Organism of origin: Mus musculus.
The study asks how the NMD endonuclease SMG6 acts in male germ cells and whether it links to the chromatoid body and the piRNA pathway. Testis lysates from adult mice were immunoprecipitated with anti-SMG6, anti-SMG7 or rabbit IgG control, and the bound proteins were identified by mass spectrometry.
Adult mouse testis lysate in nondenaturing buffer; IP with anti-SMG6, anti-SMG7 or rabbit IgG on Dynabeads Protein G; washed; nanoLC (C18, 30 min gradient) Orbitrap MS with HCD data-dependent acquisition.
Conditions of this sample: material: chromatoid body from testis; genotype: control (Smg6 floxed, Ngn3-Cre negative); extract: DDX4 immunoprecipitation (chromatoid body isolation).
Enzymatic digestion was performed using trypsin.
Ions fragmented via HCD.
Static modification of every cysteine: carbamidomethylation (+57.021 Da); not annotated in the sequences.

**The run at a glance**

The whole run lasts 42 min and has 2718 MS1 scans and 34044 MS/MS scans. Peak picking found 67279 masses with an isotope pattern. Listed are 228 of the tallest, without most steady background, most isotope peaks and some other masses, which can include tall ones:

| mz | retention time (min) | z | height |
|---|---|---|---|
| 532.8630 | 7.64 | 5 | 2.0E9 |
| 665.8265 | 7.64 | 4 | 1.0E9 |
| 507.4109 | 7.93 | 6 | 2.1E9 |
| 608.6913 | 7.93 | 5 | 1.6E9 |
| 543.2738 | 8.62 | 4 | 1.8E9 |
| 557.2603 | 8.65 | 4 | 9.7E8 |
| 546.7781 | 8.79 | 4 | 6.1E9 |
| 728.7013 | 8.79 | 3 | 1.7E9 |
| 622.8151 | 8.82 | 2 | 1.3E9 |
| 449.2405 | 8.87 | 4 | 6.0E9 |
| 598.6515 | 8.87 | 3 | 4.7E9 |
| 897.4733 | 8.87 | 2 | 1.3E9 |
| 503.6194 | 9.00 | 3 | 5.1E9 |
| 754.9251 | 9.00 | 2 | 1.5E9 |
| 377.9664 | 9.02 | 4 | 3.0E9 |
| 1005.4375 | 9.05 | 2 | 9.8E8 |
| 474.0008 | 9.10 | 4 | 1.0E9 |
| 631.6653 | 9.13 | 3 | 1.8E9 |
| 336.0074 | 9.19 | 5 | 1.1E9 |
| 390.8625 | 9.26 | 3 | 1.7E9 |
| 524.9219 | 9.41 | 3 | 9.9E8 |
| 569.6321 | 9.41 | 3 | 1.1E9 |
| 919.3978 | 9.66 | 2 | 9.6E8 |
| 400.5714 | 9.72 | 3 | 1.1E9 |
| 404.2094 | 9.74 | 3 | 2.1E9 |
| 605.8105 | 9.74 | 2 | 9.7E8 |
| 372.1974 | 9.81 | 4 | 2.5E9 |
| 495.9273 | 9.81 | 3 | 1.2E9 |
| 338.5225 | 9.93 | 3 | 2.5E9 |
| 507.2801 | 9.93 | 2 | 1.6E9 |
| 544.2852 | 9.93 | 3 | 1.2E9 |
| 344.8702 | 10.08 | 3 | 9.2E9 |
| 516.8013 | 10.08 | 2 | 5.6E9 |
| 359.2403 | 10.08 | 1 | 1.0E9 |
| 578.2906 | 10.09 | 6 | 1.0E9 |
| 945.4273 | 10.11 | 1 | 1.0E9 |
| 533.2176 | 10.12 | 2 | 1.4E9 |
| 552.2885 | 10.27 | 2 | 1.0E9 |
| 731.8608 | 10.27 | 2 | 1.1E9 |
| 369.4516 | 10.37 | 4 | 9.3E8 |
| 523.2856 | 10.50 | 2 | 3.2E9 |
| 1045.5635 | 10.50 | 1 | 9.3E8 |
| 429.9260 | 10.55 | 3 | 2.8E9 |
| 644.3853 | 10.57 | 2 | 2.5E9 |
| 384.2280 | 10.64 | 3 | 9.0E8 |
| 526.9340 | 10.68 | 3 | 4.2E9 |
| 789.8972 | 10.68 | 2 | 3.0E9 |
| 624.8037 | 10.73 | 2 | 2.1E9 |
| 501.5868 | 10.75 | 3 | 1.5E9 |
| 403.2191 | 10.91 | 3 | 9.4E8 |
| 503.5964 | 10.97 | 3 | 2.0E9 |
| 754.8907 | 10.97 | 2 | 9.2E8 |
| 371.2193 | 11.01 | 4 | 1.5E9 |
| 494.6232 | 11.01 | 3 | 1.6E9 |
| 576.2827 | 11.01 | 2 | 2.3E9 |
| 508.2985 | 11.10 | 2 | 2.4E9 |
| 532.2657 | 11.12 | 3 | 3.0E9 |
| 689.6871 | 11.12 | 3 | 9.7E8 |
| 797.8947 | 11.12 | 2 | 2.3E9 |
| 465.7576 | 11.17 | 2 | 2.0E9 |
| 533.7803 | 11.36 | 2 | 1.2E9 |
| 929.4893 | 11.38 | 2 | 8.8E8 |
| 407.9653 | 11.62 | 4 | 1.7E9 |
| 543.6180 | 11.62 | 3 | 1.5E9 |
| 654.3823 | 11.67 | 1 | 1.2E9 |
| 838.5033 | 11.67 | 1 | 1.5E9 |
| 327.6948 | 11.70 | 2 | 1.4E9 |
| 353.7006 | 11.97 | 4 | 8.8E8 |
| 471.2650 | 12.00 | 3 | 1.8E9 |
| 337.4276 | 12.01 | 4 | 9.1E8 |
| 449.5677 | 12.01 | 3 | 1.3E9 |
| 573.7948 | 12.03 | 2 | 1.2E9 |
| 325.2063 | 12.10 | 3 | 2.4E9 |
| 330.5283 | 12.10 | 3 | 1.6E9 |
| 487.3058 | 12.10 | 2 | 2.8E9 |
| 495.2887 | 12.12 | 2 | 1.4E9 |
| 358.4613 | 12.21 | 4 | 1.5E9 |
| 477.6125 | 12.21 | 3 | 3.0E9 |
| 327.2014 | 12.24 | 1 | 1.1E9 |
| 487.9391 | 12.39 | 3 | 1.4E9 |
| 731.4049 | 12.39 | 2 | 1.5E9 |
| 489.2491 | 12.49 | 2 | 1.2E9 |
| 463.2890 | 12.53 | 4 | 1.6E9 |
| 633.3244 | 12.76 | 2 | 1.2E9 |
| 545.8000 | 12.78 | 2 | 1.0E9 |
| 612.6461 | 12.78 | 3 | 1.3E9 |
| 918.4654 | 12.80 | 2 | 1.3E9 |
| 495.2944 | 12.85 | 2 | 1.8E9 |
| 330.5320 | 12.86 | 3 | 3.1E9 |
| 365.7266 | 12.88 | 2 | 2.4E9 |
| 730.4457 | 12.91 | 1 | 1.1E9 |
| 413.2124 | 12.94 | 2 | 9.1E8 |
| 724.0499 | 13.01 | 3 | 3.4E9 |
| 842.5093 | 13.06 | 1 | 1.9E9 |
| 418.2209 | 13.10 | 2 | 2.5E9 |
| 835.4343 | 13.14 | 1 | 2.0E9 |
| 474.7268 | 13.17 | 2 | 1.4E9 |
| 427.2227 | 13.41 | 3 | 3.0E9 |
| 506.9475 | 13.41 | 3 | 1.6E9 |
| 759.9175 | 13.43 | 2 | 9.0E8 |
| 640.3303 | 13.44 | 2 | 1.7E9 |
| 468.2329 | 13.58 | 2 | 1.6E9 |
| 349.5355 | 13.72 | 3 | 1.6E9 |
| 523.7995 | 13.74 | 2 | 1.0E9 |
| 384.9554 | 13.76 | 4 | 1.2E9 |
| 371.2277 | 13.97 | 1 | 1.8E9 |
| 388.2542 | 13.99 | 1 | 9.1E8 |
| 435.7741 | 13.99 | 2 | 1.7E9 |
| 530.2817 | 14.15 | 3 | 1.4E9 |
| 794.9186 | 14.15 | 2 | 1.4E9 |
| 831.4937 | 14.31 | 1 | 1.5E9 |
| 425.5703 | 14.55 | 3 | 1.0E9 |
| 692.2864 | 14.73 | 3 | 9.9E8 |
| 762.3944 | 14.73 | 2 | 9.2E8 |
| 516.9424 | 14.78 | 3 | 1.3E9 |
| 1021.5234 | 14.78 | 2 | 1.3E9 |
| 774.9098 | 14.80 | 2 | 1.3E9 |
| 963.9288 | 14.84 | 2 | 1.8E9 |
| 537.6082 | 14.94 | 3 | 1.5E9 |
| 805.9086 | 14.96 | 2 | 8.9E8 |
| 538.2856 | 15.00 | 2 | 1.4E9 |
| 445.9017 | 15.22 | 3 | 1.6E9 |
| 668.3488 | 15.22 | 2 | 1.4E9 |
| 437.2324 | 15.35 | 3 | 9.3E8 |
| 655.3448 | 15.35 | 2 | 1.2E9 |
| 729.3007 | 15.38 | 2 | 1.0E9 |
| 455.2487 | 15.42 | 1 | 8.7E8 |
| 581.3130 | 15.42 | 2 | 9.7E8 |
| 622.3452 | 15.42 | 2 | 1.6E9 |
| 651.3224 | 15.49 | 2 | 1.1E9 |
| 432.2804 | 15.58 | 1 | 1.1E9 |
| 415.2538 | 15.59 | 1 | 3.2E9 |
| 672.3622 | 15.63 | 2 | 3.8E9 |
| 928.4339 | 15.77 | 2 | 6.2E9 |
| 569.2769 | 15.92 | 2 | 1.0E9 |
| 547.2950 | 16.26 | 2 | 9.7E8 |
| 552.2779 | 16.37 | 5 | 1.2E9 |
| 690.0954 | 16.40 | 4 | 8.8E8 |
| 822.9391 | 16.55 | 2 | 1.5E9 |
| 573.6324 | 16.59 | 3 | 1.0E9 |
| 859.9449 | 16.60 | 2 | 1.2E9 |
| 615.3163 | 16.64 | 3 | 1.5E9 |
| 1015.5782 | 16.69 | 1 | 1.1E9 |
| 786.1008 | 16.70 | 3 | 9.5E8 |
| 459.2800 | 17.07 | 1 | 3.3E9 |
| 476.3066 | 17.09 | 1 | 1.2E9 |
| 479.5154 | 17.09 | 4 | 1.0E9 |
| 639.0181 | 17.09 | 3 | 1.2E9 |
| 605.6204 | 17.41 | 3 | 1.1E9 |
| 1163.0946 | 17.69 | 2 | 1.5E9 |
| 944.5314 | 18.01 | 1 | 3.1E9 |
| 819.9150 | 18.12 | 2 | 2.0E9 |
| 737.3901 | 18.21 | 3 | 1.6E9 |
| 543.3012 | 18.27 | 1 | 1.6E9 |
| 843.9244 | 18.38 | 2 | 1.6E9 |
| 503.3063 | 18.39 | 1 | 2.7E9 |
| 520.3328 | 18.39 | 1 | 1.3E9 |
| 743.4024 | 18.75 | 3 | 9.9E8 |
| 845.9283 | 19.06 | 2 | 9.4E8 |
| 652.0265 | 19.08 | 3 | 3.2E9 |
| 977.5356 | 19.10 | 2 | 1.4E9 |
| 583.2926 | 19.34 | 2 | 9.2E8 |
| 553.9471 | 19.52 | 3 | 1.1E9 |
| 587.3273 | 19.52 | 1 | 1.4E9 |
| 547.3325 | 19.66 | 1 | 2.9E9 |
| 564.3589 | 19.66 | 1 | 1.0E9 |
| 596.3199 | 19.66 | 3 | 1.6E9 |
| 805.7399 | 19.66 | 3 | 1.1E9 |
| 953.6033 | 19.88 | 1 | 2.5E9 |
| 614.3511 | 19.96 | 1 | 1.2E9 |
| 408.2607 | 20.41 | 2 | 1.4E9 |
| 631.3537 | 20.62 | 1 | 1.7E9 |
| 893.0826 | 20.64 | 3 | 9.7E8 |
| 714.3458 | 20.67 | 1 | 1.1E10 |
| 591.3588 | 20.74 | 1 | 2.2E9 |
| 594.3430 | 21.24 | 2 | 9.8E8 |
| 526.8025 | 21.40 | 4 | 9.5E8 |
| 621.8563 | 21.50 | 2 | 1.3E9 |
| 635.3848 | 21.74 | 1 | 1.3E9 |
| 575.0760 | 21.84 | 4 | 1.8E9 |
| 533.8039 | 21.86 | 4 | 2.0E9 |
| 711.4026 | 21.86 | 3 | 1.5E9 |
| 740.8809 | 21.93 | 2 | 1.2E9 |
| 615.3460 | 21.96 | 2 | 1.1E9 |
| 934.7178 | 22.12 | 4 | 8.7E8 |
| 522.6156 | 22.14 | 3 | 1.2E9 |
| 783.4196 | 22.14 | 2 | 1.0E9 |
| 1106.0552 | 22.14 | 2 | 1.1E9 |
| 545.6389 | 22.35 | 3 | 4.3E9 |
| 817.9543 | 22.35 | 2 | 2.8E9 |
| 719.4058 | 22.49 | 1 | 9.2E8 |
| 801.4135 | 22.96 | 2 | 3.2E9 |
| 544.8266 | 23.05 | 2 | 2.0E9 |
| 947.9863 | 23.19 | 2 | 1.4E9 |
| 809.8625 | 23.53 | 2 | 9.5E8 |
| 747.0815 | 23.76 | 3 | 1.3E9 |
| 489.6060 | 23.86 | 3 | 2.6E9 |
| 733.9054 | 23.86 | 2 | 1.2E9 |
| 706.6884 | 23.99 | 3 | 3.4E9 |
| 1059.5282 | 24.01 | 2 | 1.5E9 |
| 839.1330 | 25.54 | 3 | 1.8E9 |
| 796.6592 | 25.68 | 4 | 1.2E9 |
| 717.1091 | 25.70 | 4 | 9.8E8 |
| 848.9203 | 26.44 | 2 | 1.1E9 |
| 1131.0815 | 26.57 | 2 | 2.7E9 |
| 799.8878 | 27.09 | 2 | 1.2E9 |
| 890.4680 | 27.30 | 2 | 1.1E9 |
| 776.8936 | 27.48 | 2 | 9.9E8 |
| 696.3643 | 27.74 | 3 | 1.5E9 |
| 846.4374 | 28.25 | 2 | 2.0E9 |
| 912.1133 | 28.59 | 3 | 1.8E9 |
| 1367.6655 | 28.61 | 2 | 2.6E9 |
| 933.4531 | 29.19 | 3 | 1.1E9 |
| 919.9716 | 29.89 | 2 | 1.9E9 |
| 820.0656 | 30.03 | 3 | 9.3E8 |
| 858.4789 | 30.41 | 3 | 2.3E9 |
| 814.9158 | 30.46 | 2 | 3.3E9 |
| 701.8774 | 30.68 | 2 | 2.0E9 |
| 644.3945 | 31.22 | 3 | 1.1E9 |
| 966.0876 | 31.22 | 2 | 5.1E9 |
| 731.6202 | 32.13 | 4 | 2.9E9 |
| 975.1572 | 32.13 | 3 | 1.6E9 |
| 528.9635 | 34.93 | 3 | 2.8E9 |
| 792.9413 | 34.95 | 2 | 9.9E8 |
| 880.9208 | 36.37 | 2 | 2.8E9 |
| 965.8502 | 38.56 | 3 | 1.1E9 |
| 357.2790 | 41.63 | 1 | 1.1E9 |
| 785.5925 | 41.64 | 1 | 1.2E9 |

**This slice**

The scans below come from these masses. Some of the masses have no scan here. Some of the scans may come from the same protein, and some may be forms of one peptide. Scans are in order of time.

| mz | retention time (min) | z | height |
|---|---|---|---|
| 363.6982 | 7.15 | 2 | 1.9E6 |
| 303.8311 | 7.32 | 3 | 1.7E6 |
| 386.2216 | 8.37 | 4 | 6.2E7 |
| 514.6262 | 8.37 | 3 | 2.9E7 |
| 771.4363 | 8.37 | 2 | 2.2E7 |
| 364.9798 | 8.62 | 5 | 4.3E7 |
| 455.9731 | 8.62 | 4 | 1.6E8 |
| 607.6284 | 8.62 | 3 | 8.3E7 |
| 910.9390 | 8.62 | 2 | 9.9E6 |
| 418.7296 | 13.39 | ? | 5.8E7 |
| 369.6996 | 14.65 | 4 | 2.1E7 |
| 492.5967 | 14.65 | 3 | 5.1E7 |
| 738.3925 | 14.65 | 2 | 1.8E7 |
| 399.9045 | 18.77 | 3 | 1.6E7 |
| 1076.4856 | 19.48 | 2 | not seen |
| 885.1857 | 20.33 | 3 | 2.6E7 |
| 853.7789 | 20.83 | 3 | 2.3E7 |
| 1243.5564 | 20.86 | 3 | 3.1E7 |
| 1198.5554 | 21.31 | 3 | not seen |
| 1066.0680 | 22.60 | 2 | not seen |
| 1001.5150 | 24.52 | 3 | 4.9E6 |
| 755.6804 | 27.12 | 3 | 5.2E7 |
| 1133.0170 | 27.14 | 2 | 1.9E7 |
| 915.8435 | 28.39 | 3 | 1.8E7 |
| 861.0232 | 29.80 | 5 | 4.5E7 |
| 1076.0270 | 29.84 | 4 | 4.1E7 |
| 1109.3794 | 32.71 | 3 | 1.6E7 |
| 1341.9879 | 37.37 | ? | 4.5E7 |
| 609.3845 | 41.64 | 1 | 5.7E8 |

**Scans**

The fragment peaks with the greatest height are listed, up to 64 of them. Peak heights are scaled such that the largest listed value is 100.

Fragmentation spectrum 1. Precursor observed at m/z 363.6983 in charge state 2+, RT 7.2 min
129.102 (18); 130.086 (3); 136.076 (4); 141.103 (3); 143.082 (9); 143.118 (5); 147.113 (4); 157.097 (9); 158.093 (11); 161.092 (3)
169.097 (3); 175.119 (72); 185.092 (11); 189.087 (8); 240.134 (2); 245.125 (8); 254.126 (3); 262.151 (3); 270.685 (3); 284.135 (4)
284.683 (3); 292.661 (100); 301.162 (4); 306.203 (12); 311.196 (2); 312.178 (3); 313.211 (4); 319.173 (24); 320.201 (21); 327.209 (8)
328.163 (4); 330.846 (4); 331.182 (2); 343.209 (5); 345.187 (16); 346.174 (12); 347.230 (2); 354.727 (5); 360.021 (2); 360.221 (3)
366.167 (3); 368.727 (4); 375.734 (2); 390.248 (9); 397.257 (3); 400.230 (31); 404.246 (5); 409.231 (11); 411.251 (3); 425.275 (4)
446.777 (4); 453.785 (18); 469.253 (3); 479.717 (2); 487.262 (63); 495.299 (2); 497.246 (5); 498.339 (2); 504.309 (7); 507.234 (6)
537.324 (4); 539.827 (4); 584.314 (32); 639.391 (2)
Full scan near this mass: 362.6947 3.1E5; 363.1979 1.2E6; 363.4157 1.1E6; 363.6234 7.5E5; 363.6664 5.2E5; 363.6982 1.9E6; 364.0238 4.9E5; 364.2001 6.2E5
Possible identities: none found

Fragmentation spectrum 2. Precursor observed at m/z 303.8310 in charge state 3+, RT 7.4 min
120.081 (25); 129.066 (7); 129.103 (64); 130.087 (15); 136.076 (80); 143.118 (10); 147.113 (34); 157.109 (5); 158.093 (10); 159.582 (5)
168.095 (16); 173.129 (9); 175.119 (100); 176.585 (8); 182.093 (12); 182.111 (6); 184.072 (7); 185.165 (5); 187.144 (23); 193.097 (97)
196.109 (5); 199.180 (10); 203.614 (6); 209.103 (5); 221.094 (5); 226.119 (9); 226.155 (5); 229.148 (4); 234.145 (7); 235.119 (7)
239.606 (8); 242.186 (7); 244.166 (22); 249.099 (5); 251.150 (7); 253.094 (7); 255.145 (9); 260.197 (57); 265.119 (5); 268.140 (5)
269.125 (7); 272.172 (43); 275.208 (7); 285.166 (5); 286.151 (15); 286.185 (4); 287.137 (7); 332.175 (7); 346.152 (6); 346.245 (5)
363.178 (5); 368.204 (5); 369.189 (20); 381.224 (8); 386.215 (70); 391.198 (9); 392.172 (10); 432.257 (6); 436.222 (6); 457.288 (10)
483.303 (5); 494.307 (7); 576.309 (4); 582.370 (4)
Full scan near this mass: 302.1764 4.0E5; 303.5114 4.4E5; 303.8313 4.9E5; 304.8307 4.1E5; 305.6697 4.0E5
Possible identities: {"VFSGKSER": "strong, 85%"}
Source protein: Heterogeneous nuclear ribonucleoprotein L (Hnrnpl, Q8R081)
Fragment ions: y1 = 175.119 | y5 = 576.309 | y6²⁺ = 332.175 | b4 = 391.198 | y1-H2O = 157.109 | y1-NH3 = 158.093 | y2-H2O = 286.151 | y2-NH3 = 287.137 | imm. F = 120.081

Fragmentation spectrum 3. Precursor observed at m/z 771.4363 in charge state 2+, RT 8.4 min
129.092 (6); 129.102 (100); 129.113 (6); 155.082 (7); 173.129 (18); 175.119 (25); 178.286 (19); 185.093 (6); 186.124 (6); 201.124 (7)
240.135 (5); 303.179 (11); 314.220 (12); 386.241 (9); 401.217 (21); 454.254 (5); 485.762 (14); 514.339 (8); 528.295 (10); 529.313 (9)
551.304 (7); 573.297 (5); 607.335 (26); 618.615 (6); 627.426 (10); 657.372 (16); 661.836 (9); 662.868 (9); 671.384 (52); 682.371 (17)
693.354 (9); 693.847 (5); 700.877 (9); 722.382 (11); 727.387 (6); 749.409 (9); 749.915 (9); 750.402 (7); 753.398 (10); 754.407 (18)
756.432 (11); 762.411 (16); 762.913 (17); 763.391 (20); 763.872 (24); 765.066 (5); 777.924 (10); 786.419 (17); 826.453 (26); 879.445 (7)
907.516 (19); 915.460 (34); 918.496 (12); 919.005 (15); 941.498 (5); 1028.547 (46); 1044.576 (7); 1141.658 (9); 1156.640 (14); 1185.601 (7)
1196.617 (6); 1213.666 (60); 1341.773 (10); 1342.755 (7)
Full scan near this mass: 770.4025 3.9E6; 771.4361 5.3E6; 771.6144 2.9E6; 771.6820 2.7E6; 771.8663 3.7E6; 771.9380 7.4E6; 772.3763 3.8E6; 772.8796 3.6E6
Possible identities: {"SLKGKLEEQKPER": "very strong, 99%"}
Source protein: Translationally-controlled tumor protein (Tpt1, P63028)
Fragment ions: y1 = 175.119 | y3 = 401.217 | y4 = 529.313 | y5 = 657.372 | y6 = 786.419 | y7 = 915.460 | y8 = 1028.547 | y9 = 1156.640 | y10 = 1213.666 | y10²⁺ = 607.335 | y11 = 1341.773 | y11²⁺ = 671.384 | b2 = 201.124 | b4 = 386.241 | b5 = 514.339 | b6 = 627.426 | b6²⁺ = 314.220 | b10 = 1141.658 | y11-NH3²⁺ = 662.868 | a2 = 173.129 | int(KG) = 186.124 | imm. R = 129.113

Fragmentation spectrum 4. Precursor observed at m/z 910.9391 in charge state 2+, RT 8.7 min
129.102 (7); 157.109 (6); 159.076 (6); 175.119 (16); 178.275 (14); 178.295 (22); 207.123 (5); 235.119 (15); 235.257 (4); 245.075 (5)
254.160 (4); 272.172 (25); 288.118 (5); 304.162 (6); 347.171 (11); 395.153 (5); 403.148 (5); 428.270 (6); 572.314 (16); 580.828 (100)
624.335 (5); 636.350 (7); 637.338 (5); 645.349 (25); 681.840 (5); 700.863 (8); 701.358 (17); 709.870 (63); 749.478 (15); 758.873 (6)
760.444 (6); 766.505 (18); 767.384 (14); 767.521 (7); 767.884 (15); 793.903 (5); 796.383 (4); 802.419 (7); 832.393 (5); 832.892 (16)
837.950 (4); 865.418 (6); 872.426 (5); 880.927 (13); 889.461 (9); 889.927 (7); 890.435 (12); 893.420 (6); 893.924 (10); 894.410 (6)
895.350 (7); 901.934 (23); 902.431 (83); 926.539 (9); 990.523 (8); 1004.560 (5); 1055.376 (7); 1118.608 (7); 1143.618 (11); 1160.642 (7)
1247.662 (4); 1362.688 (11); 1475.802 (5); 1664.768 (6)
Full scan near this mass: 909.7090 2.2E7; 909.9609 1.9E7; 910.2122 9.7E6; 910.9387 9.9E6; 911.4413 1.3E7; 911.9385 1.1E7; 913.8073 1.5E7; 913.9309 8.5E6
Possible identities: {"SAEDEEPHCPLKRPR": "very strong, 99%"}
Source protein: HDGF like 1 (Hdgfl1, Q2VPR5)
Fragment ions: y1 = 175.119 | y2 = 272.172 | y3 = 428.270 | y6 = 766.505 | y7 = 926.539 | y9 = 1160.642 | y9²⁺ = 580.828 | y10²⁺ = 645.349 | y11²⁺ = 709.870 | y12²⁺ = 767.384 | b2 = 159.076 | b3 = 288.118 | b4 = 403.148 | b8 = 895.350 | b9 = 1055.376 | y1-H2O = 157.109 | y2-H2O = 254.160 | y6-NH3 = 749.478 | y9-NH3 = 1143.618 | y9-NH3²⁺ = 572.314 | y10-H2O²⁺ = 636.350 | y11-H2O²⁺ = 700.863 | y11-NH3²⁺ = 701.358 | y12-NH3²⁺ = 758.873 | precursor-H2O²⁺ = 901.934 | precursor-NH3²⁺ = 902.431 | int(PH-CO) = 207.123 | int(PH) = 235.119 | int(ED) = 245.075 | int(PHC) = 395.153 | y12²⁺+i = 767.884

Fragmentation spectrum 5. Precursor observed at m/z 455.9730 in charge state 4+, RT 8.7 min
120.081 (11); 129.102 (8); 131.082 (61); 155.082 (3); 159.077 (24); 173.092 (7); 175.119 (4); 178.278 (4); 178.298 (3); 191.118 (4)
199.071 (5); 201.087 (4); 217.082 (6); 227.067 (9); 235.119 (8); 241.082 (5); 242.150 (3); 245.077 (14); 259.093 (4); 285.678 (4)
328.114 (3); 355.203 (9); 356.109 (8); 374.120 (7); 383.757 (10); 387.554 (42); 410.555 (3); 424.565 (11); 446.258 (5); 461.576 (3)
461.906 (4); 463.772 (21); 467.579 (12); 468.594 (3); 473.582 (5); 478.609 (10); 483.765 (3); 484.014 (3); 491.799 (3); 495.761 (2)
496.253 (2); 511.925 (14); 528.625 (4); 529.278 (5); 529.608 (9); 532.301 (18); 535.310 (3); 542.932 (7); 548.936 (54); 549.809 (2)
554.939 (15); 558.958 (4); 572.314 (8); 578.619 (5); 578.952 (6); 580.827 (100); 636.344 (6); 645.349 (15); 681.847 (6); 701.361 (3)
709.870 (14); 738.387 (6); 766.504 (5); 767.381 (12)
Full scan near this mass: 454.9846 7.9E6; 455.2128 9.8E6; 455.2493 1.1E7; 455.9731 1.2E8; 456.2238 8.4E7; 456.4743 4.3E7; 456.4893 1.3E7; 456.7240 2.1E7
The same neutral mass as scan 4, at another charge and at about the same time. The peaks in common include scan 4's b2, y1, y6, y9²⁺, y10²⁺, y11²⁺ and y12²⁺.
Possible identities: {"SAEDEEPHCPLKRPR": "very strong, 99%"}
Source protein: HDGF like 1 (Hdgfl1, Q2VPR5)
Fragment ions: y1 = 175.119 | y6 = 766.504 | y6²⁺ = 383.757 | y7²⁺ = 463.772 | y8²⁺ = 532.301 | y8³⁺ = 355.203 | y9²⁺ = 580.827 | y9³⁺ = 387.554 | y10²⁺ = 645.349 | y11²⁺ = 709.870 | y11³⁺ = 473.582 | y12²⁺ = 767.381 | y12³⁺ = 511.925 | y13³⁺ = 554.939 | y14³⁺ = 578.619 | b2 = 159.077 | y9-NH3²⁺ = 572.314 | y10-H2O²⁺ = 636.344 | y11-NH3²⁺ = 701.361 | a2 = 131.082 | int(AE-CO) = 173.092 | int(AE) = 201.087 | int(ED-CO) = 217.082 | int(ED-H2O) = 227.067 | int(PH) = 235.119 | int(EE-H2O) = 241.082 | int(ED) = 245.077 | int(EE) = 259.093 | int(EDE-H2O) = 356.109 | int(EDE) = 374.120 | y14³⁺+i = 578.952

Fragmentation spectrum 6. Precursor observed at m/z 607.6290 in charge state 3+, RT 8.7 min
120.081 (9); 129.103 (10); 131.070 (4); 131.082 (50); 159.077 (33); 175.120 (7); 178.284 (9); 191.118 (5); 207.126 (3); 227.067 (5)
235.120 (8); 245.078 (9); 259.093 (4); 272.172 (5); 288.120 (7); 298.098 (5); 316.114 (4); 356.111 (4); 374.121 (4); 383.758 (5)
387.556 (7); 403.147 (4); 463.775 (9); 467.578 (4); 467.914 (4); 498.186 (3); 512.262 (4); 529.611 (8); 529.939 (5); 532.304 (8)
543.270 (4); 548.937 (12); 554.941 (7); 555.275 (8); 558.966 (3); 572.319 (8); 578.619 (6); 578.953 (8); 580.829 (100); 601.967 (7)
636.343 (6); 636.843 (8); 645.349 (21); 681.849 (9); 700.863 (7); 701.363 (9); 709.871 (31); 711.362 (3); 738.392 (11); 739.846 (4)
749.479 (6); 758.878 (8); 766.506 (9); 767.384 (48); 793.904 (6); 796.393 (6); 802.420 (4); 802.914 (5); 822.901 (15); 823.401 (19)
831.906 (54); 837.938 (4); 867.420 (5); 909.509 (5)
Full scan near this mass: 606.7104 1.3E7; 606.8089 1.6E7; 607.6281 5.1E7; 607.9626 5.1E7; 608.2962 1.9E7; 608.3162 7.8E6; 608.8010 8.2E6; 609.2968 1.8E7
The same neutral mass as scan 4, at another charge and at about the same time. The peaks in common include that scan's b4, y1, y2, y6, y9²⁺, y10²⁺, y11²⁺ and y12²⁺.
Possible identities: {"SAEDEEPHCPLKRPR": "very strong, 99%"}
Source protein: HDGF like 1 (Hdgfl1, Q2VPR5)
Fragment ions: y1 = 175.120 | y2 = 272.172 | y6 = 766.506 | y6²⁺ = 383.758 | y7²⁺ = 463.775 | y8²⁺ = 532.304 | y9²⁺ = 580.829 | y10²⁺ = 645.349 | y11²⁺ = 709.871 | y12²⁺ = 767.384 | y13²⁺ = 831.906 | y13³⁺ = 554.941 | y14²⁺ = 867.420 | y14³⁺ = 578.619 | b2 = 159.077 | b3 = 288.120 | b4 = 403.147 | y6-NH3 = 749.479 | y7-NH3 = 909.509 | y9-NH3²⁺ = 572.319 | y10-H2O²⁺ = 636.343 | y10-NH3²⁺ = 636.843 | y11-H2O²⁺ = 700.863 | y11-NH3²⁺ = 701.363 | y12-NH3²⁺ = 758.878 | y13-H2O²⁺ = 822.901 | y13-NH3²⁺ = 823.401 | a2 = 131.082 | int(PH-CO) = 207.126 | int(ED-H2O) = 227.067 | int(PH) = 235.120 | int(ED) = 245.078 | int(EE) = 259.093 | int(HC) = 298.098 | int(AED) = 316.114 | int(EDE-H2O) = 356.111 | int(EDE) = 374.121 | y13³⁺+i = 555.275 | y14³⁺+i = 578.953

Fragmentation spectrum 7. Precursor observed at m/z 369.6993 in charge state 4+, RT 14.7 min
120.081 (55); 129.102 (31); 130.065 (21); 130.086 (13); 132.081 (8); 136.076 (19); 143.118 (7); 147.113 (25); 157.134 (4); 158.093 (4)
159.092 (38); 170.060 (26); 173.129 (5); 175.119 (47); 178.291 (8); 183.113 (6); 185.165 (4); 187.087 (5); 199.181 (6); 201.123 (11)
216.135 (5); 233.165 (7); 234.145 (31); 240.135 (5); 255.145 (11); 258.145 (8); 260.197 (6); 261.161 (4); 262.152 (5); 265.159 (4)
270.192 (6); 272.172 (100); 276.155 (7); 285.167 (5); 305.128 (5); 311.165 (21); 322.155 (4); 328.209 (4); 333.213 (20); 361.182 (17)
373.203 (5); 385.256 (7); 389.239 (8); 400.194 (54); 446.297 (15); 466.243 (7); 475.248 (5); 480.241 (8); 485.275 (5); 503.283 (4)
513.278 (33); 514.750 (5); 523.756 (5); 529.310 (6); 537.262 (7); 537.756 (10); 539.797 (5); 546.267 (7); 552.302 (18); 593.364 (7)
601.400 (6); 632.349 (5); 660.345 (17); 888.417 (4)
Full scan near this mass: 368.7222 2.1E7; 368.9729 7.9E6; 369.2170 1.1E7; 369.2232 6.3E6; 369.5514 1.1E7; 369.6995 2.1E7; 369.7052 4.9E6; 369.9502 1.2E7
Possible identities: {"EVRKDYWNLPR": "strong, 90%"}
Source protein: Predicted gene, 56924 (Gm56924, A0A8V5KY98)
Fragment ions: y1 = 175.119 | y2 = 272.172 | y3 = 385.256 | b8²⁺ = 546.267 | y1-NH3 = 158.093 | y2-NH3 = 255.145 | b7-H2O²⁺ = 480.241 | b8-H2O²⁺ = 537.262 | b8-NH3²⁺ = 537.756 | a2 = 201.123 | imm. Y = 136.076 | imm. W = 159.092

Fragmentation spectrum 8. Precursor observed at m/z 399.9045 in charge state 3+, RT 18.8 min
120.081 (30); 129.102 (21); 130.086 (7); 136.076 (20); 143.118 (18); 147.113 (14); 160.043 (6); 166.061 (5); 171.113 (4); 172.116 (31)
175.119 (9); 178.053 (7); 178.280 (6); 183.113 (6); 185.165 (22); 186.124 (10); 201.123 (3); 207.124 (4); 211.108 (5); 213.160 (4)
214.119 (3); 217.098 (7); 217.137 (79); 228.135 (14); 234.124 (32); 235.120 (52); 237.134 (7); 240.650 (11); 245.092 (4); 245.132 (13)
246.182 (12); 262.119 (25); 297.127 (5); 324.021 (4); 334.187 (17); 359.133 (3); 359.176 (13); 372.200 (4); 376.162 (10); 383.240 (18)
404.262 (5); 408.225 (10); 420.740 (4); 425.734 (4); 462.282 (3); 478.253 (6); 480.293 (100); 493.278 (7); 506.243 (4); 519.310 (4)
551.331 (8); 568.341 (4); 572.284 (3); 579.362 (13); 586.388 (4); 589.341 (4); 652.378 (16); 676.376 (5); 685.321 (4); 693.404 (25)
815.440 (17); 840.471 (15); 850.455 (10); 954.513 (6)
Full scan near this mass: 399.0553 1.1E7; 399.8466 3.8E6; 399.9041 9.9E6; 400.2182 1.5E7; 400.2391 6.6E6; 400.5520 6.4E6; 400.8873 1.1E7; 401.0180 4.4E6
Possible identities: {"VLGIYTFTKR": "very strong, 99%"}
Source protein: E3 ubiquitin-protein ligase UBR4 (Ubr4, A2AN08)
Fragment ions: y1 = 175.119 | y3 = 404.262 | y4 = 551.331 | y5 = 652.378 | y6 = 815.440 | y6²⁺ = 408.225 | y8²⁺ = 493.278 | b2 = 213.160 | a2 = 185.165 | imm. F = 120.081 | imm. Y = 136.076
Looks chimeric with: MLNFNVPHVK [z=3] - y1 = 147.113 | b2 = 245.132 | y2 = 246.182 | b3 = 359.176 | y3 = 383.240 | y4 = 480.293 | b4 = 506.243 | y5 = 579.362 | y6 = 693.404 | y7 = 840.471 | y8 = 954.513

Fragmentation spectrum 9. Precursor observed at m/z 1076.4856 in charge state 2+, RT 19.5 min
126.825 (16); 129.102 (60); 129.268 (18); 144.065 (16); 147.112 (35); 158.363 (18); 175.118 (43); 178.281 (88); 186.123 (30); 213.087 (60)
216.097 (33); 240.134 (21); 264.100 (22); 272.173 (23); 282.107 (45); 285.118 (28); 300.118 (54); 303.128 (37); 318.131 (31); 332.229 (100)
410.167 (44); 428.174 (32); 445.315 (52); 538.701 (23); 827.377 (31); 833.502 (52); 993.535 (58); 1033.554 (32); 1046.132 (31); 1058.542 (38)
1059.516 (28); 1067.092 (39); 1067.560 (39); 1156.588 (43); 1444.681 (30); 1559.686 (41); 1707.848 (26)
Possible identities: {"[Acetyl]-TSSQFDCQYCTSSLIGKK": "very strong, 99%"}
Source protein: Four and a half LIM domains protein 5 (Fhl5, Q9WTX7)
Fragment ions: y1 = 147.112 | y3 = 332.229 | y4 = 445.315 | y8 = 833.502 | y9 = 993.535 | y10 = 1156.588 | y12 = 1444.681 | b1 = 144.065 | b3 = 318.131 | y1-H2O = 129.102 | b2-H2O = 213.087 | b3-H2O = 300.118 | b4-H2O = 428.174 | int(SSQ-H2O) = 285.118 | int(SSQ) = 303.128

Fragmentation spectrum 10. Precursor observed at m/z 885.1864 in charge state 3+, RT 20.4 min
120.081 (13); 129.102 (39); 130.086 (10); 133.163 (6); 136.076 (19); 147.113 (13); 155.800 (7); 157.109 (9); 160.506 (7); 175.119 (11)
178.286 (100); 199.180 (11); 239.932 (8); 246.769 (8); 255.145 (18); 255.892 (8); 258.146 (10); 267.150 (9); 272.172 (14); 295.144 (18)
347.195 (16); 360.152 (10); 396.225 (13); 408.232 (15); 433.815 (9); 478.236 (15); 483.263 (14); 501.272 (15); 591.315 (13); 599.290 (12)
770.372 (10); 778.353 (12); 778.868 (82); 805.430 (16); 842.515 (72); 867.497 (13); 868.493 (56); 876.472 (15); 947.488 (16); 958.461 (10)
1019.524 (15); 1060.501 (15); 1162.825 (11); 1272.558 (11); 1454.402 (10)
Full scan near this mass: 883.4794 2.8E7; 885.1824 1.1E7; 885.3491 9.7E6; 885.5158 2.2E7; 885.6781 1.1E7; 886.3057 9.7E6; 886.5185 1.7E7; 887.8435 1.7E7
Possible identities: unknown

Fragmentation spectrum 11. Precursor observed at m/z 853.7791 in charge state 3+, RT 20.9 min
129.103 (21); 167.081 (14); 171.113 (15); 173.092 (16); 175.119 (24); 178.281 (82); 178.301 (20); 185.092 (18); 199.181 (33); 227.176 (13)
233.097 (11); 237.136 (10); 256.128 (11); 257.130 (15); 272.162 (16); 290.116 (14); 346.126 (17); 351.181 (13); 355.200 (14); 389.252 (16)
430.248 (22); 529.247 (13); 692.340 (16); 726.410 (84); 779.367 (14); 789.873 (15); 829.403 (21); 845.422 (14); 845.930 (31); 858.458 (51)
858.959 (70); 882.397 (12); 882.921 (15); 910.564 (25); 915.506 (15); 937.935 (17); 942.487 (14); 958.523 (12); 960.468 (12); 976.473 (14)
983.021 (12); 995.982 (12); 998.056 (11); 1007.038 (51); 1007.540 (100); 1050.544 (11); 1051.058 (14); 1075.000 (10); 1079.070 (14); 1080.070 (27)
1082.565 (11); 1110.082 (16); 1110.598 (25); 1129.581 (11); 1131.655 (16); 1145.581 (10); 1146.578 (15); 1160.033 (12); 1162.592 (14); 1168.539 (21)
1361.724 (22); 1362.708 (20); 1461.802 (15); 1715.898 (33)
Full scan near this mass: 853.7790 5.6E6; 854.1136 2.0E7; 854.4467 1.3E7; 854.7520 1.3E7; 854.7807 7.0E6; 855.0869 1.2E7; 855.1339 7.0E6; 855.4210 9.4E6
Possible identities: {"LGMTGSPSLPSAVACGYPVRKPWK": "strong, 90%"}
Source protein: Predicted gene, 56924 (Gm56924, A0A8V5KY98)
Fragment ions: y3 = 430.248 | y7 = 910.564 | y11 = 1361.724 | y15 = 1715.898 | y15²⁺ = 858.458 | y17²⁺ = 958.523 | y18²⁺ = 1007.038 | y19²⁺ = 1050.544 | y20²⁺ = 1079.070 | y21²⁺ = 1129.581 | b2 = 171.113 | y1-H2O = 129.103 | b6-H2O = 529.247 | int(PSA) = 256.128 | int(GMT) = 290.116 | int(PSAV) = 355.200 | y15²⁺+i = 858.959 | y18²⁺+i = 1007.540

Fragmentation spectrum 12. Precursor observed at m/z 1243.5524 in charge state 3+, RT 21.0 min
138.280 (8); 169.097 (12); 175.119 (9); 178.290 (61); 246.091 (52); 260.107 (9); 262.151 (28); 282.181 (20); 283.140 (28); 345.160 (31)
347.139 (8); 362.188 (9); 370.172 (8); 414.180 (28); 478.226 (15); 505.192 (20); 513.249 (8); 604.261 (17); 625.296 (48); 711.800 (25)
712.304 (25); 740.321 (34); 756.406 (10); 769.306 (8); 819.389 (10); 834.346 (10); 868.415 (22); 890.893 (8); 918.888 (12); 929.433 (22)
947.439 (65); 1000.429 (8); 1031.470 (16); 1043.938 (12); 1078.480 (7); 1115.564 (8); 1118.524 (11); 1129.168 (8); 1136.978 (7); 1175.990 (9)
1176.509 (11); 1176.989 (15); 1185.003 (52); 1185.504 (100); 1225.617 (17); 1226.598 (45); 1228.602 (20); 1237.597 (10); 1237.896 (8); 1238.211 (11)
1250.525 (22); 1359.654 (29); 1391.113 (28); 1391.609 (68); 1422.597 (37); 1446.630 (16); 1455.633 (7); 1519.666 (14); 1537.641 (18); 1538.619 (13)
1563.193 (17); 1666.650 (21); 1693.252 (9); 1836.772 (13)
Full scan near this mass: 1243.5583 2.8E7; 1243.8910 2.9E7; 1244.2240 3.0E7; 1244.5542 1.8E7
Possible identities: {"MNVCVSKQPAIMPGQ[Deamidated]SYGLEDGSCSYKDFSESR": "strong, 90%", "MNVCVSKQPAIMPGQSYGLEDGSCSYKDFSESR via the M+1 peak": "very weak, 10%"}
Source protein: Heterogeneous nuclear ribonucleoprotein L (Hnrnpl, Q8R081)
Fragment ions, taking the likeliest candidate: y1 = 175.119 | y2 = 262.151 | y4 = 478.226 | y5 = 625.296 | y6 = 740.321 | y7 = 868.415 | y8 = 1031.470 | y9 = 1118.524 | y12 = 1422.597 | y12²⁺ = 711.800 | y13 = 1537.641 | y13²⁺ = 769.306 | y14 = 1666.650 | y16 = 1836.772 | y16²⁺ = 918.888 | y17²⁺ = 1000.429 | y18²⁺ = 1043.938 | y20²⁺ = 1136.978 | y21²⁺ = 1185.504 | y25²⁺ = 1391.609 | y26²⁺ = 1455.633 | y27²⁺ = 1519.666 | y28²⁺ = 1563.193 | b2 = 246.091 | b3 = 345.160 | b4 = 505.192 | b5 = 604.261 | b7 = 819.389 | b8 = 947.439 | b11 = 1228.602 | b12 = 1359.654 | y21-H2O²⁺ = 1176.509 | y21-NH3²⁺ = 1176.989 | y26-H2O²⁺ = 1446.630 | b8-H2O = 929.433 | precursor-NH3³⁺ = 1237.896 | int(PA) = 169.097 | int(VC) = 260.107 | int(PAI) = 282.181 | int(CVS) = 347.139 | y12²⁺+i = 712.304

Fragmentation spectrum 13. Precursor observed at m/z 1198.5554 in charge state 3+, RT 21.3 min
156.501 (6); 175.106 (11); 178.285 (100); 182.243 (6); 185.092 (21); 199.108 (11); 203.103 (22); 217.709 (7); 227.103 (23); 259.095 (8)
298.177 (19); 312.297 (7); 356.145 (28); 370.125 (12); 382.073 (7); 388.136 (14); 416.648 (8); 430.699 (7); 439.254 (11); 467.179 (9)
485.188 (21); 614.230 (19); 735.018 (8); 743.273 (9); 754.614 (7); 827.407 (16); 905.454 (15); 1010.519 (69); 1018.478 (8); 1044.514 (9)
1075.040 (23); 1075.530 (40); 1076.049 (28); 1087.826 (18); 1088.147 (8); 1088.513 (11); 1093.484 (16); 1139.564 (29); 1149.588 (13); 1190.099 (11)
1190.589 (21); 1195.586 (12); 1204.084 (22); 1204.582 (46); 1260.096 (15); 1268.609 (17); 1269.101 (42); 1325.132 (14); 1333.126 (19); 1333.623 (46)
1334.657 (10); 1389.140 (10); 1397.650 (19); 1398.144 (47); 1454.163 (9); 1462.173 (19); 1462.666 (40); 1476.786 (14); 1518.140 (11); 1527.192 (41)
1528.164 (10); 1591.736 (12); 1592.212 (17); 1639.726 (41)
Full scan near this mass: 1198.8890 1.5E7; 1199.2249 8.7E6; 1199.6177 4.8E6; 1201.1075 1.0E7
Possible identities: {"TTIPEEEEEEEEEPIGVAVEEERFHQQGAPR": "strong, 90%"}
Source protein: Lamin-B1 (Lmnb1, P14733)
Fragment ions: y14²⁺ = 827.407 | y16²⁺ = 905.454 | y18²⁺ = 1010.519 | y19²⁺ = 1075.040 | y20²⁺ = 1139.564 | y21²⁺ = 1204.084 | y22²⁺ = 1268.609 | y23²⁺ = 1333.126 | y24²⁺ = 1397.650 | y25²⁺ = 1462.173 | y28²⁺ = 1639.726 | b2 = 203.103 | y22-NH3²⁺ = 1260.096 | y24-NH3²⁺ = 1389.140 | b2-H2O = 185.092 | b3-H2O = 298.177 | a2 = 175.106 | int(PEE) = 356.145 | int(EEE-H2O) = 370.125 | int(EEE) = 388.136 | int(PEEE) = 485.188 | int(PEEEE) = 614.230 | int(PEEEEE) = 743.273 | y21²⁺+i = 1204.582 | y22²⁺+i = 1269.101 | y23²⁺+i = 1333.623 | y24²⁺+i = 1398.144 | y25²⁺+i = 1462.666

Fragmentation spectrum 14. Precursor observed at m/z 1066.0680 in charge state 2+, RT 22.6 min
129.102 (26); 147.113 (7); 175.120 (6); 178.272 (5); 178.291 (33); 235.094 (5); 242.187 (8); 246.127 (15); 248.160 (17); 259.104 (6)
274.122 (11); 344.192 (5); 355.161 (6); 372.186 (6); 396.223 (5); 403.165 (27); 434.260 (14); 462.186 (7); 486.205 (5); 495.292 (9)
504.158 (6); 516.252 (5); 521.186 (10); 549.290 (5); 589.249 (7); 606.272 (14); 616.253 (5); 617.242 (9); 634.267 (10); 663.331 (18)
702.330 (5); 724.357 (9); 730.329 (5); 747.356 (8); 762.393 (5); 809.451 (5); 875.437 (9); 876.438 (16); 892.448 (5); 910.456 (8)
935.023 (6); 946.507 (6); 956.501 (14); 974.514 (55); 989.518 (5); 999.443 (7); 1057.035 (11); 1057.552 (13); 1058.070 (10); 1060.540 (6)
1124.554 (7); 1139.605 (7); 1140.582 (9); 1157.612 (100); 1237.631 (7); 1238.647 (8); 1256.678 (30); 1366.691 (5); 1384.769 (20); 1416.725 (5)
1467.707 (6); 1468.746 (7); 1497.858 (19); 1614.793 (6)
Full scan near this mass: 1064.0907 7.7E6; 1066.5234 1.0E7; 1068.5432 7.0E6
Possible identities: {"MMSNGILKVPAINVNDSVTK": "very strong, 99%"}
Source protein: Adenosylhomocysteinase (Ahcy, P50247)
Fragment ions: y1 = 147.113 | y2 = 248.160 | y4 = 434.260 | y5 = 549.290 | y6 = 663.331 | y7 = 762.393 | y8 = 876.438 | y9 = 989.518 | y11 = 1157.612 | y12 = 1256.678 | y13 = 1384.769 | y14 = 1497.858 | y18²⁺ = 935.023 | b5 = 521.186 | b6 = 634.267 | b7 = 747.356 | b8 = 875.437 | b9 = 974.514 | y1-H2O = 129.102 | y11-H2O = 1139.605 | y11-NH3 = 1140.582 | b5-NH3 = 504.158 | b6-H2O = 616.253 | b6-NH3 = 617.242 | b7-NH3 = 730.329 | b9-H2O = 956.501 | b12-NH3 = 1238.647 | a2 = 235.094 | a6 = 606.272 | precursor-NH3²⁺ = 1057.552 | int(LK) = 242.187 | int(SNG) = 259.104 | int(SNGI) = 372.186 | int(PAIN) = 396.223 | int(PAINV) = 495.292
Looks chimeric with: CLELFTELAEDKENYKK [z=2] - b2 = 274.122 | b3 = 403.165 | y6 = 809.451 | y9 = 1124.554 | y10 = 1237.631 | y13 = 1614.793

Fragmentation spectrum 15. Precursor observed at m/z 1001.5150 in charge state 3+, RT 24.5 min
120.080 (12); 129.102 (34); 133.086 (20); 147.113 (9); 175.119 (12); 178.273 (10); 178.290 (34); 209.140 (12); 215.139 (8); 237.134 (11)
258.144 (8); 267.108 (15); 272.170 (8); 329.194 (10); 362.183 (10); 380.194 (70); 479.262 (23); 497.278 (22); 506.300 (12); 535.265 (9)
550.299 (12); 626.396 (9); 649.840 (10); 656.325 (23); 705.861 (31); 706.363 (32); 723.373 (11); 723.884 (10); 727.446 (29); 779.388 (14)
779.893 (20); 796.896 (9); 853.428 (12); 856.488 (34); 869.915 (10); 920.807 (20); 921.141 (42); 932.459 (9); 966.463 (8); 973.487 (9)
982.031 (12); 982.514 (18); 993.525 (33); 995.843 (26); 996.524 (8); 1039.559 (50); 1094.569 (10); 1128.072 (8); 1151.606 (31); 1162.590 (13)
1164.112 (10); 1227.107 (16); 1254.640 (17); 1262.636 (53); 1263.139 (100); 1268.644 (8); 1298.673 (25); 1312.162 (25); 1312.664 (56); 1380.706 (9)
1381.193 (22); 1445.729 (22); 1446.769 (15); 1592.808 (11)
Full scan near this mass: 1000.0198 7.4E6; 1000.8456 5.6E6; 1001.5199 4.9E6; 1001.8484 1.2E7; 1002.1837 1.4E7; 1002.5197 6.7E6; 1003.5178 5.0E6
Possible identities: {"IEHVAEANRYQVFFFGTHETALLGPR": "very strong, 99%"}
Source protein: HDGF like 1 (Hdgfl1, Q2VPR5)
Fragment ions: y1 = 175.119 | y2 = 272.170 | y3 = 329.194 | y6 = 626.396 | y7 = 727.446 | y8 = 856.488 | y9²⁺ = 497.278 | y11 = 1151.606 | y12 = 1298.673 | y12²⁺ = 649.840 | y13 = 1445.729 | y13²⁺ = 723.373 | y14 = 1592.808 | y20²⁺ = 1162.590 | y21²⁺ = 1227.107 | y22²⁺ = 1262.636 | y23²⁺ = 1312.162 | y24²⁺ = 1380.706 | y24³⁺ = 920.807 | b3 = 380.194 | b4 = 479.262 | b5 = 550.299 | b11²⁺ = 656.325 | b12²⁺ = 705.861 | b13²⁺ = 779.388 | b3-H2O = 362.183 | a2 = 215.139 | precursor-NH3³⁺ = 995.843 | int(HV-CO) = 209.140 | int(HV) = 237.134 | int(EH) = 267.108 | imm. F = 120.080 | b12²⁺+i = 706.363 | b13²⁺+i = 779.893 | y24³⁺+i = 921.141 | y22²⁺+i = 1263.139 | y23²⁺+i = 1312.664

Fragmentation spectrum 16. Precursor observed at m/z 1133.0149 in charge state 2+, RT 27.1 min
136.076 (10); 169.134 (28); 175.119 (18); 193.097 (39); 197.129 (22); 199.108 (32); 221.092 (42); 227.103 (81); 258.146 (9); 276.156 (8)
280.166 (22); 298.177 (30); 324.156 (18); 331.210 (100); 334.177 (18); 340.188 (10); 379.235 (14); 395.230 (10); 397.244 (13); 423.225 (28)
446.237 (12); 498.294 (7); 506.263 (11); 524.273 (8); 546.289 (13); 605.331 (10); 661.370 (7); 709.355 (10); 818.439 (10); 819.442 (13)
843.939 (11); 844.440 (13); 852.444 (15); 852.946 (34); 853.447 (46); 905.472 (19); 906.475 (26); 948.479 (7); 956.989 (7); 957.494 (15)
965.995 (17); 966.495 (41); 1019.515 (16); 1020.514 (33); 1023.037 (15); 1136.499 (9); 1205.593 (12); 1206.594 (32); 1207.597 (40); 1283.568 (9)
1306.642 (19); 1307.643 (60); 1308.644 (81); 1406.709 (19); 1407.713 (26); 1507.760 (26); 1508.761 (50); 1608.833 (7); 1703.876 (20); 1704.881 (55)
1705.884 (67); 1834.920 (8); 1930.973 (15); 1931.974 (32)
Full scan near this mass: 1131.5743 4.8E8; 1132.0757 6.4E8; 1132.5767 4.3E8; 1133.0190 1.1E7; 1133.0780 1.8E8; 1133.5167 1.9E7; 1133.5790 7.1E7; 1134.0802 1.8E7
Possible identities: {"MNCDRVFNVFCLYGNVEK": "strong, 90%"}
Source protein: Heterogeneous nuclear ribonucleoprotein L (Hnrnpl, Q8R081)
Fragment ions: y2 = 276.156 | y5 = 546.289 | y6 = 709.355 | b9 = 1136.499 | b10 = 1283.568 | y2-H2O = 258.146 | imm. Y = 136.076

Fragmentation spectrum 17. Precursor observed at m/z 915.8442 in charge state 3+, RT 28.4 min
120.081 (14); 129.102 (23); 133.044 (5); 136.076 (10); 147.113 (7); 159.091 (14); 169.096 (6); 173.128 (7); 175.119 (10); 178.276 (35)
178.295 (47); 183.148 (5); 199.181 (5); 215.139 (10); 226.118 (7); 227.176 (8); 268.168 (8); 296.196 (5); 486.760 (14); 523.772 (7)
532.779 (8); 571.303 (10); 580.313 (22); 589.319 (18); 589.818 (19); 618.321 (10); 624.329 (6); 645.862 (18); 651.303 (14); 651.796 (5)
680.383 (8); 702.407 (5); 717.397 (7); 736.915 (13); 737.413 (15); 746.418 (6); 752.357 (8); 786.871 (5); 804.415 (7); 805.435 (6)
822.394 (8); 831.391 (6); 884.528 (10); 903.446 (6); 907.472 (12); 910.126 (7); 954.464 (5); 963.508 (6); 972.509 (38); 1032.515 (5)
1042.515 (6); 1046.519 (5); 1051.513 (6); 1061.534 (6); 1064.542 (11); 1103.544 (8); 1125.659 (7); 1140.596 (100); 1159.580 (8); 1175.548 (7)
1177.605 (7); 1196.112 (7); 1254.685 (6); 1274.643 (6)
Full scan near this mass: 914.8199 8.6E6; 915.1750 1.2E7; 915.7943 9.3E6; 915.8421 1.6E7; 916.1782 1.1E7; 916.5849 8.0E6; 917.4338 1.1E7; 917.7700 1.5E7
Possible identities: {"NKHAAQELATLLLSLPAPASVQQQSK via the M+2 peak": "strong, 90%"}
Source protein: E3 ubiquitin-protein ligase UBR4 (Ubr4, A2AN08)
Fragment ions: y1 = 147.113 | y5 = 618.321 | y6 = 717.397 | y7 = 804.415 | y9 = 972.509 | y9²⁺ = 486.760 | y11 = 1140.596 | b9 = 963.508 | b10 = 1064.542 | b10²⁺ = 532.779 | b11²⁺ = 589.319 | b12²⁺ = 645.862 | b13²⁺ = 702.407 | y1-H2O = 129.102 | b2-NH3 = 226.118 | b10-H2O²⁺ = 523.772 | b11-H2O²⁺ = 580.313 | b14-H2O²⁺ = 736.915 | b14-NH3²⁺ = 737.413 | int(PA) = 169.096 | int(LL-CO) = 199.181 | int(TL) = 215.139 | int(LL) = 227.176 | b11²⁺+i = 589.818

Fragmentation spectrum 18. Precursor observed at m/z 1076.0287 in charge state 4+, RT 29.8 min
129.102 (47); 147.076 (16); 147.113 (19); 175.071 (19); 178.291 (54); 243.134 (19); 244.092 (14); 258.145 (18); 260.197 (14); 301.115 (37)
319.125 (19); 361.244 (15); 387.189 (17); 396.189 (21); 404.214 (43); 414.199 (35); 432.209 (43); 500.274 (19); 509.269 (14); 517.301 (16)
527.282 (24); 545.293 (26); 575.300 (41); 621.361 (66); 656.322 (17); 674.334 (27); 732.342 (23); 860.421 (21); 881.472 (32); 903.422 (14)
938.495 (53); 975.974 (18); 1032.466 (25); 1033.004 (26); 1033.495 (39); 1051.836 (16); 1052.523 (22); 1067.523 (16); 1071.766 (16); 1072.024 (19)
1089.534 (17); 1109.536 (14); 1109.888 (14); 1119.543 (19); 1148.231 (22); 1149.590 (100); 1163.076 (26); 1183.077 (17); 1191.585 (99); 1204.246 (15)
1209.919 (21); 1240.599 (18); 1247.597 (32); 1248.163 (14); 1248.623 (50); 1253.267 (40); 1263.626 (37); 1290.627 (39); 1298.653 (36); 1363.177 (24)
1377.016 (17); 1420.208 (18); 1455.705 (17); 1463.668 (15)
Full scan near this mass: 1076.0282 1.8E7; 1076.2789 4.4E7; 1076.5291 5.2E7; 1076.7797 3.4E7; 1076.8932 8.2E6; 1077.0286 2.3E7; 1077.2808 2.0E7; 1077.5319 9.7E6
Possible identities: {"SSSGLLEWDSKSDALETLGFLNHYQMKNPNGPYPYTLK": "very strong, 99%"}
Source protein: Heterogeneous nuclear ribonucleoprotein L (Hnrnpl, Q8R081)
Fragment ions: y1 = 147.113 | y2 = 260.197 | y3 = 361.244 | y5 = 621.361 | y7 = 881.472 | y8 = 938.495 | y10 = 1149.590 | y10²⁺ = 575.300 | y11 = 1263.626 | y16²⁺ = 975.974 | y17²⁺ = 1033.004 | y18²⁺ = 1089.534 | y19²⁺ = 1163.076 | y20²⁺ = 1191.585 | y22²⁺ = 1298.653 | y23²⁺ = 1363.177 | y31³⁺ = 1209.919 | y33³⁺ = 1290.627 | b2 = 175.071 | b4 = 319.125 | b5 = 432.209 | b6 = 545.293 | b7 = 674.334 | b8 = 860.421 | b14 = 1463.668 | b14²⁺ = 732.342 | y1-H2O = 129.102 | y20-NH3²⁺ = 1183.077 | b3-H2O = 244.092 | b4-H2O = 301.115 | b5-H2O = 414.199 | b6-H2O = 527.282 | b7-H2O = 656.322 | a2 = 147.076 | a5 = 404.214 | a6 = 517.301 | precursor-NH3⁴⁺ = 1071.766 | int(LE) = 243.134 | int(SGL) = 258.145 | int(SDAL) = 387.189 | precursor-NH3⁴⁺+i = 1072.024

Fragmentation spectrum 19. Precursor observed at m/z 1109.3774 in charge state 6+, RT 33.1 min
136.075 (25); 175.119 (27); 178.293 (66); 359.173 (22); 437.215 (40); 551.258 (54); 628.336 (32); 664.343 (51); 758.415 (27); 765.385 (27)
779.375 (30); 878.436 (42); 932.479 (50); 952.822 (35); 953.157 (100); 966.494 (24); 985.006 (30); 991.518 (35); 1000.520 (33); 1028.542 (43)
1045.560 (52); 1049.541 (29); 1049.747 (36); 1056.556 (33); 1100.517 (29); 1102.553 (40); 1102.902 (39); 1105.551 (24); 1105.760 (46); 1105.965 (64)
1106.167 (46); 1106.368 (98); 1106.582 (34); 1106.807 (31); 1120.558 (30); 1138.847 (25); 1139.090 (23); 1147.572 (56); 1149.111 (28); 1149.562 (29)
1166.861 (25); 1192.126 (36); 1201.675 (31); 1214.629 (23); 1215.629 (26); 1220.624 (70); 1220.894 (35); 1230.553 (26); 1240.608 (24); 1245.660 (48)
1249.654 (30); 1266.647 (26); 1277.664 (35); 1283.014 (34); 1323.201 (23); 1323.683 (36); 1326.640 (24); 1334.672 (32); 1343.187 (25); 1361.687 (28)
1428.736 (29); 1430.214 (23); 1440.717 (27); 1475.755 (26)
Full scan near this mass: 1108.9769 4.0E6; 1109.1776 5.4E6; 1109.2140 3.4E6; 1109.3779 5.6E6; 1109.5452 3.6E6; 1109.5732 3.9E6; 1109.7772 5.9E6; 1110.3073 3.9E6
Possible identities: unassigned

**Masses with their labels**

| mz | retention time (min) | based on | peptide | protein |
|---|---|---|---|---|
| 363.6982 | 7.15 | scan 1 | unlabelled | - |
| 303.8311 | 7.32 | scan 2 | VFSGKSER | Hnrnpl |
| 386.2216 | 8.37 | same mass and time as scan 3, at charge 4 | SLKGKLEEQKPER | Tpt1 |
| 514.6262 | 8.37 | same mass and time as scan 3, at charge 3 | SLKGKLEEQKPER | Tpt1 |
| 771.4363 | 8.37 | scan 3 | SLKGKLEEQKPER | Tpt1 |
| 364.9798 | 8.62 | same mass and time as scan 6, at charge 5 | SAEDEEPHCPLKRPR | Hdgfl1 |
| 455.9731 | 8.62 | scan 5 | SAEDEEPHCPLKRPR | Hdgfl1 |
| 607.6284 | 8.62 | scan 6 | SAEDEEPHCPLKRPR | Hdgfl1 |
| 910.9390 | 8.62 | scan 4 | SAEDEEPHCPLKRPR | Hdgfl1 |
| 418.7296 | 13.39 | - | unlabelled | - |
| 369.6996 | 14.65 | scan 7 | EVRKDYWNLPR | Predicted gene, 56924 (A0A8V5KY98) |
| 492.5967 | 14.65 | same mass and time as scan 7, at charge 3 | EVRKDYWNLPR | Predicted gene, 56924 (A0A8V5KY98) |
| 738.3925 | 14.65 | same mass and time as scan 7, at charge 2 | EVRKDYWNLPR | Predicted gene, 56924 (A0A8V5KY98) |
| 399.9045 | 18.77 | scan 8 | VLGIYTFTKR | Ubr4 |
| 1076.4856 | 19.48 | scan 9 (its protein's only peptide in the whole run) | [Acetyl]-TSSQFDCQYCTSSLIGKK | Fhl5 (rests on one peptide) |
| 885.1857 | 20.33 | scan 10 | unlabelled | - |
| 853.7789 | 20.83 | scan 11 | LGMTGSPSLPSAVACGYPVRKPWK | Predicted gene, 56924 (A0A8V5KY98) |
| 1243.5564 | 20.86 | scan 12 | MNVCVSKQPAIMPGQ[Deamidated]SYGLEDGSCSYKDFSESR | Hnrnpl |
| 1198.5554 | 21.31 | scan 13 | TTIPEEEEEEEEEPIGVAVEEERFHQQGAPR | Lmnb1 |
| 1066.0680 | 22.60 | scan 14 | MMSNGILKVPAINVNDSVTK | Ahcy |
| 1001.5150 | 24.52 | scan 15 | IEHVAEANRYQVFFFGTHETALLGPR | Hdgfl1 |
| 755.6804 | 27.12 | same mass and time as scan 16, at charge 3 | MNCDRVFNVFCLYGNVEK | Hnrnpl |
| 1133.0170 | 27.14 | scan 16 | MNCDRVFNVFCLYGNVEK | Hnrnpl |
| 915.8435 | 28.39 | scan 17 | NKHAAQELATLLLSLPAPASVQQQSK via the M+2 peak | Ubr4 |
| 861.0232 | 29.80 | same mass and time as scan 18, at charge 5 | SSSGLLEWDSKSDALETLGFLNHYQMKNPNGPYPYTLK | Hnrnpl |
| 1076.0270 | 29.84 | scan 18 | SSSGLLEWDSKSDALETLGFLNHYQMKNPNGPYPYTLK | Hnrnpl |
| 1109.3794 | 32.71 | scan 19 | unlabelled | - |
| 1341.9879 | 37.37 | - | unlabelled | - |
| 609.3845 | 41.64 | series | likely an ethoxylated polymer, in a series 44.026 Da apart in neutral mass | - |

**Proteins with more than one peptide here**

- Scans 2, 12, 16 and 18: 4 peptides of Heterogeneous nuclear ribonucleoprotein L (Hnrnpl, Q8R081). These scans cover residues 391-408, 446-478 and 531-576 of its 586 residues.
- Scans 4, 5, 6 and 15: 2 peptides of HDGF like 1 (Hdgfl1, Q2VPR5). These scans cover residues 29-54 and 213-227 of its 283 residues.
- Scans 7 and 11: 2 peptides of Predicted gene, 56924 (Gm56924, A0A8V5KY98). These scans cover residues 88-111 and 129-139 of its 154 residues.
- Scans 8 and 17: 2 peptides of E3 ubiquitin-protein ligase UBR4 (Ubr4, A2AN08). These scans cover residues 2499-2524 and 4849-4858 of its 5180 residues.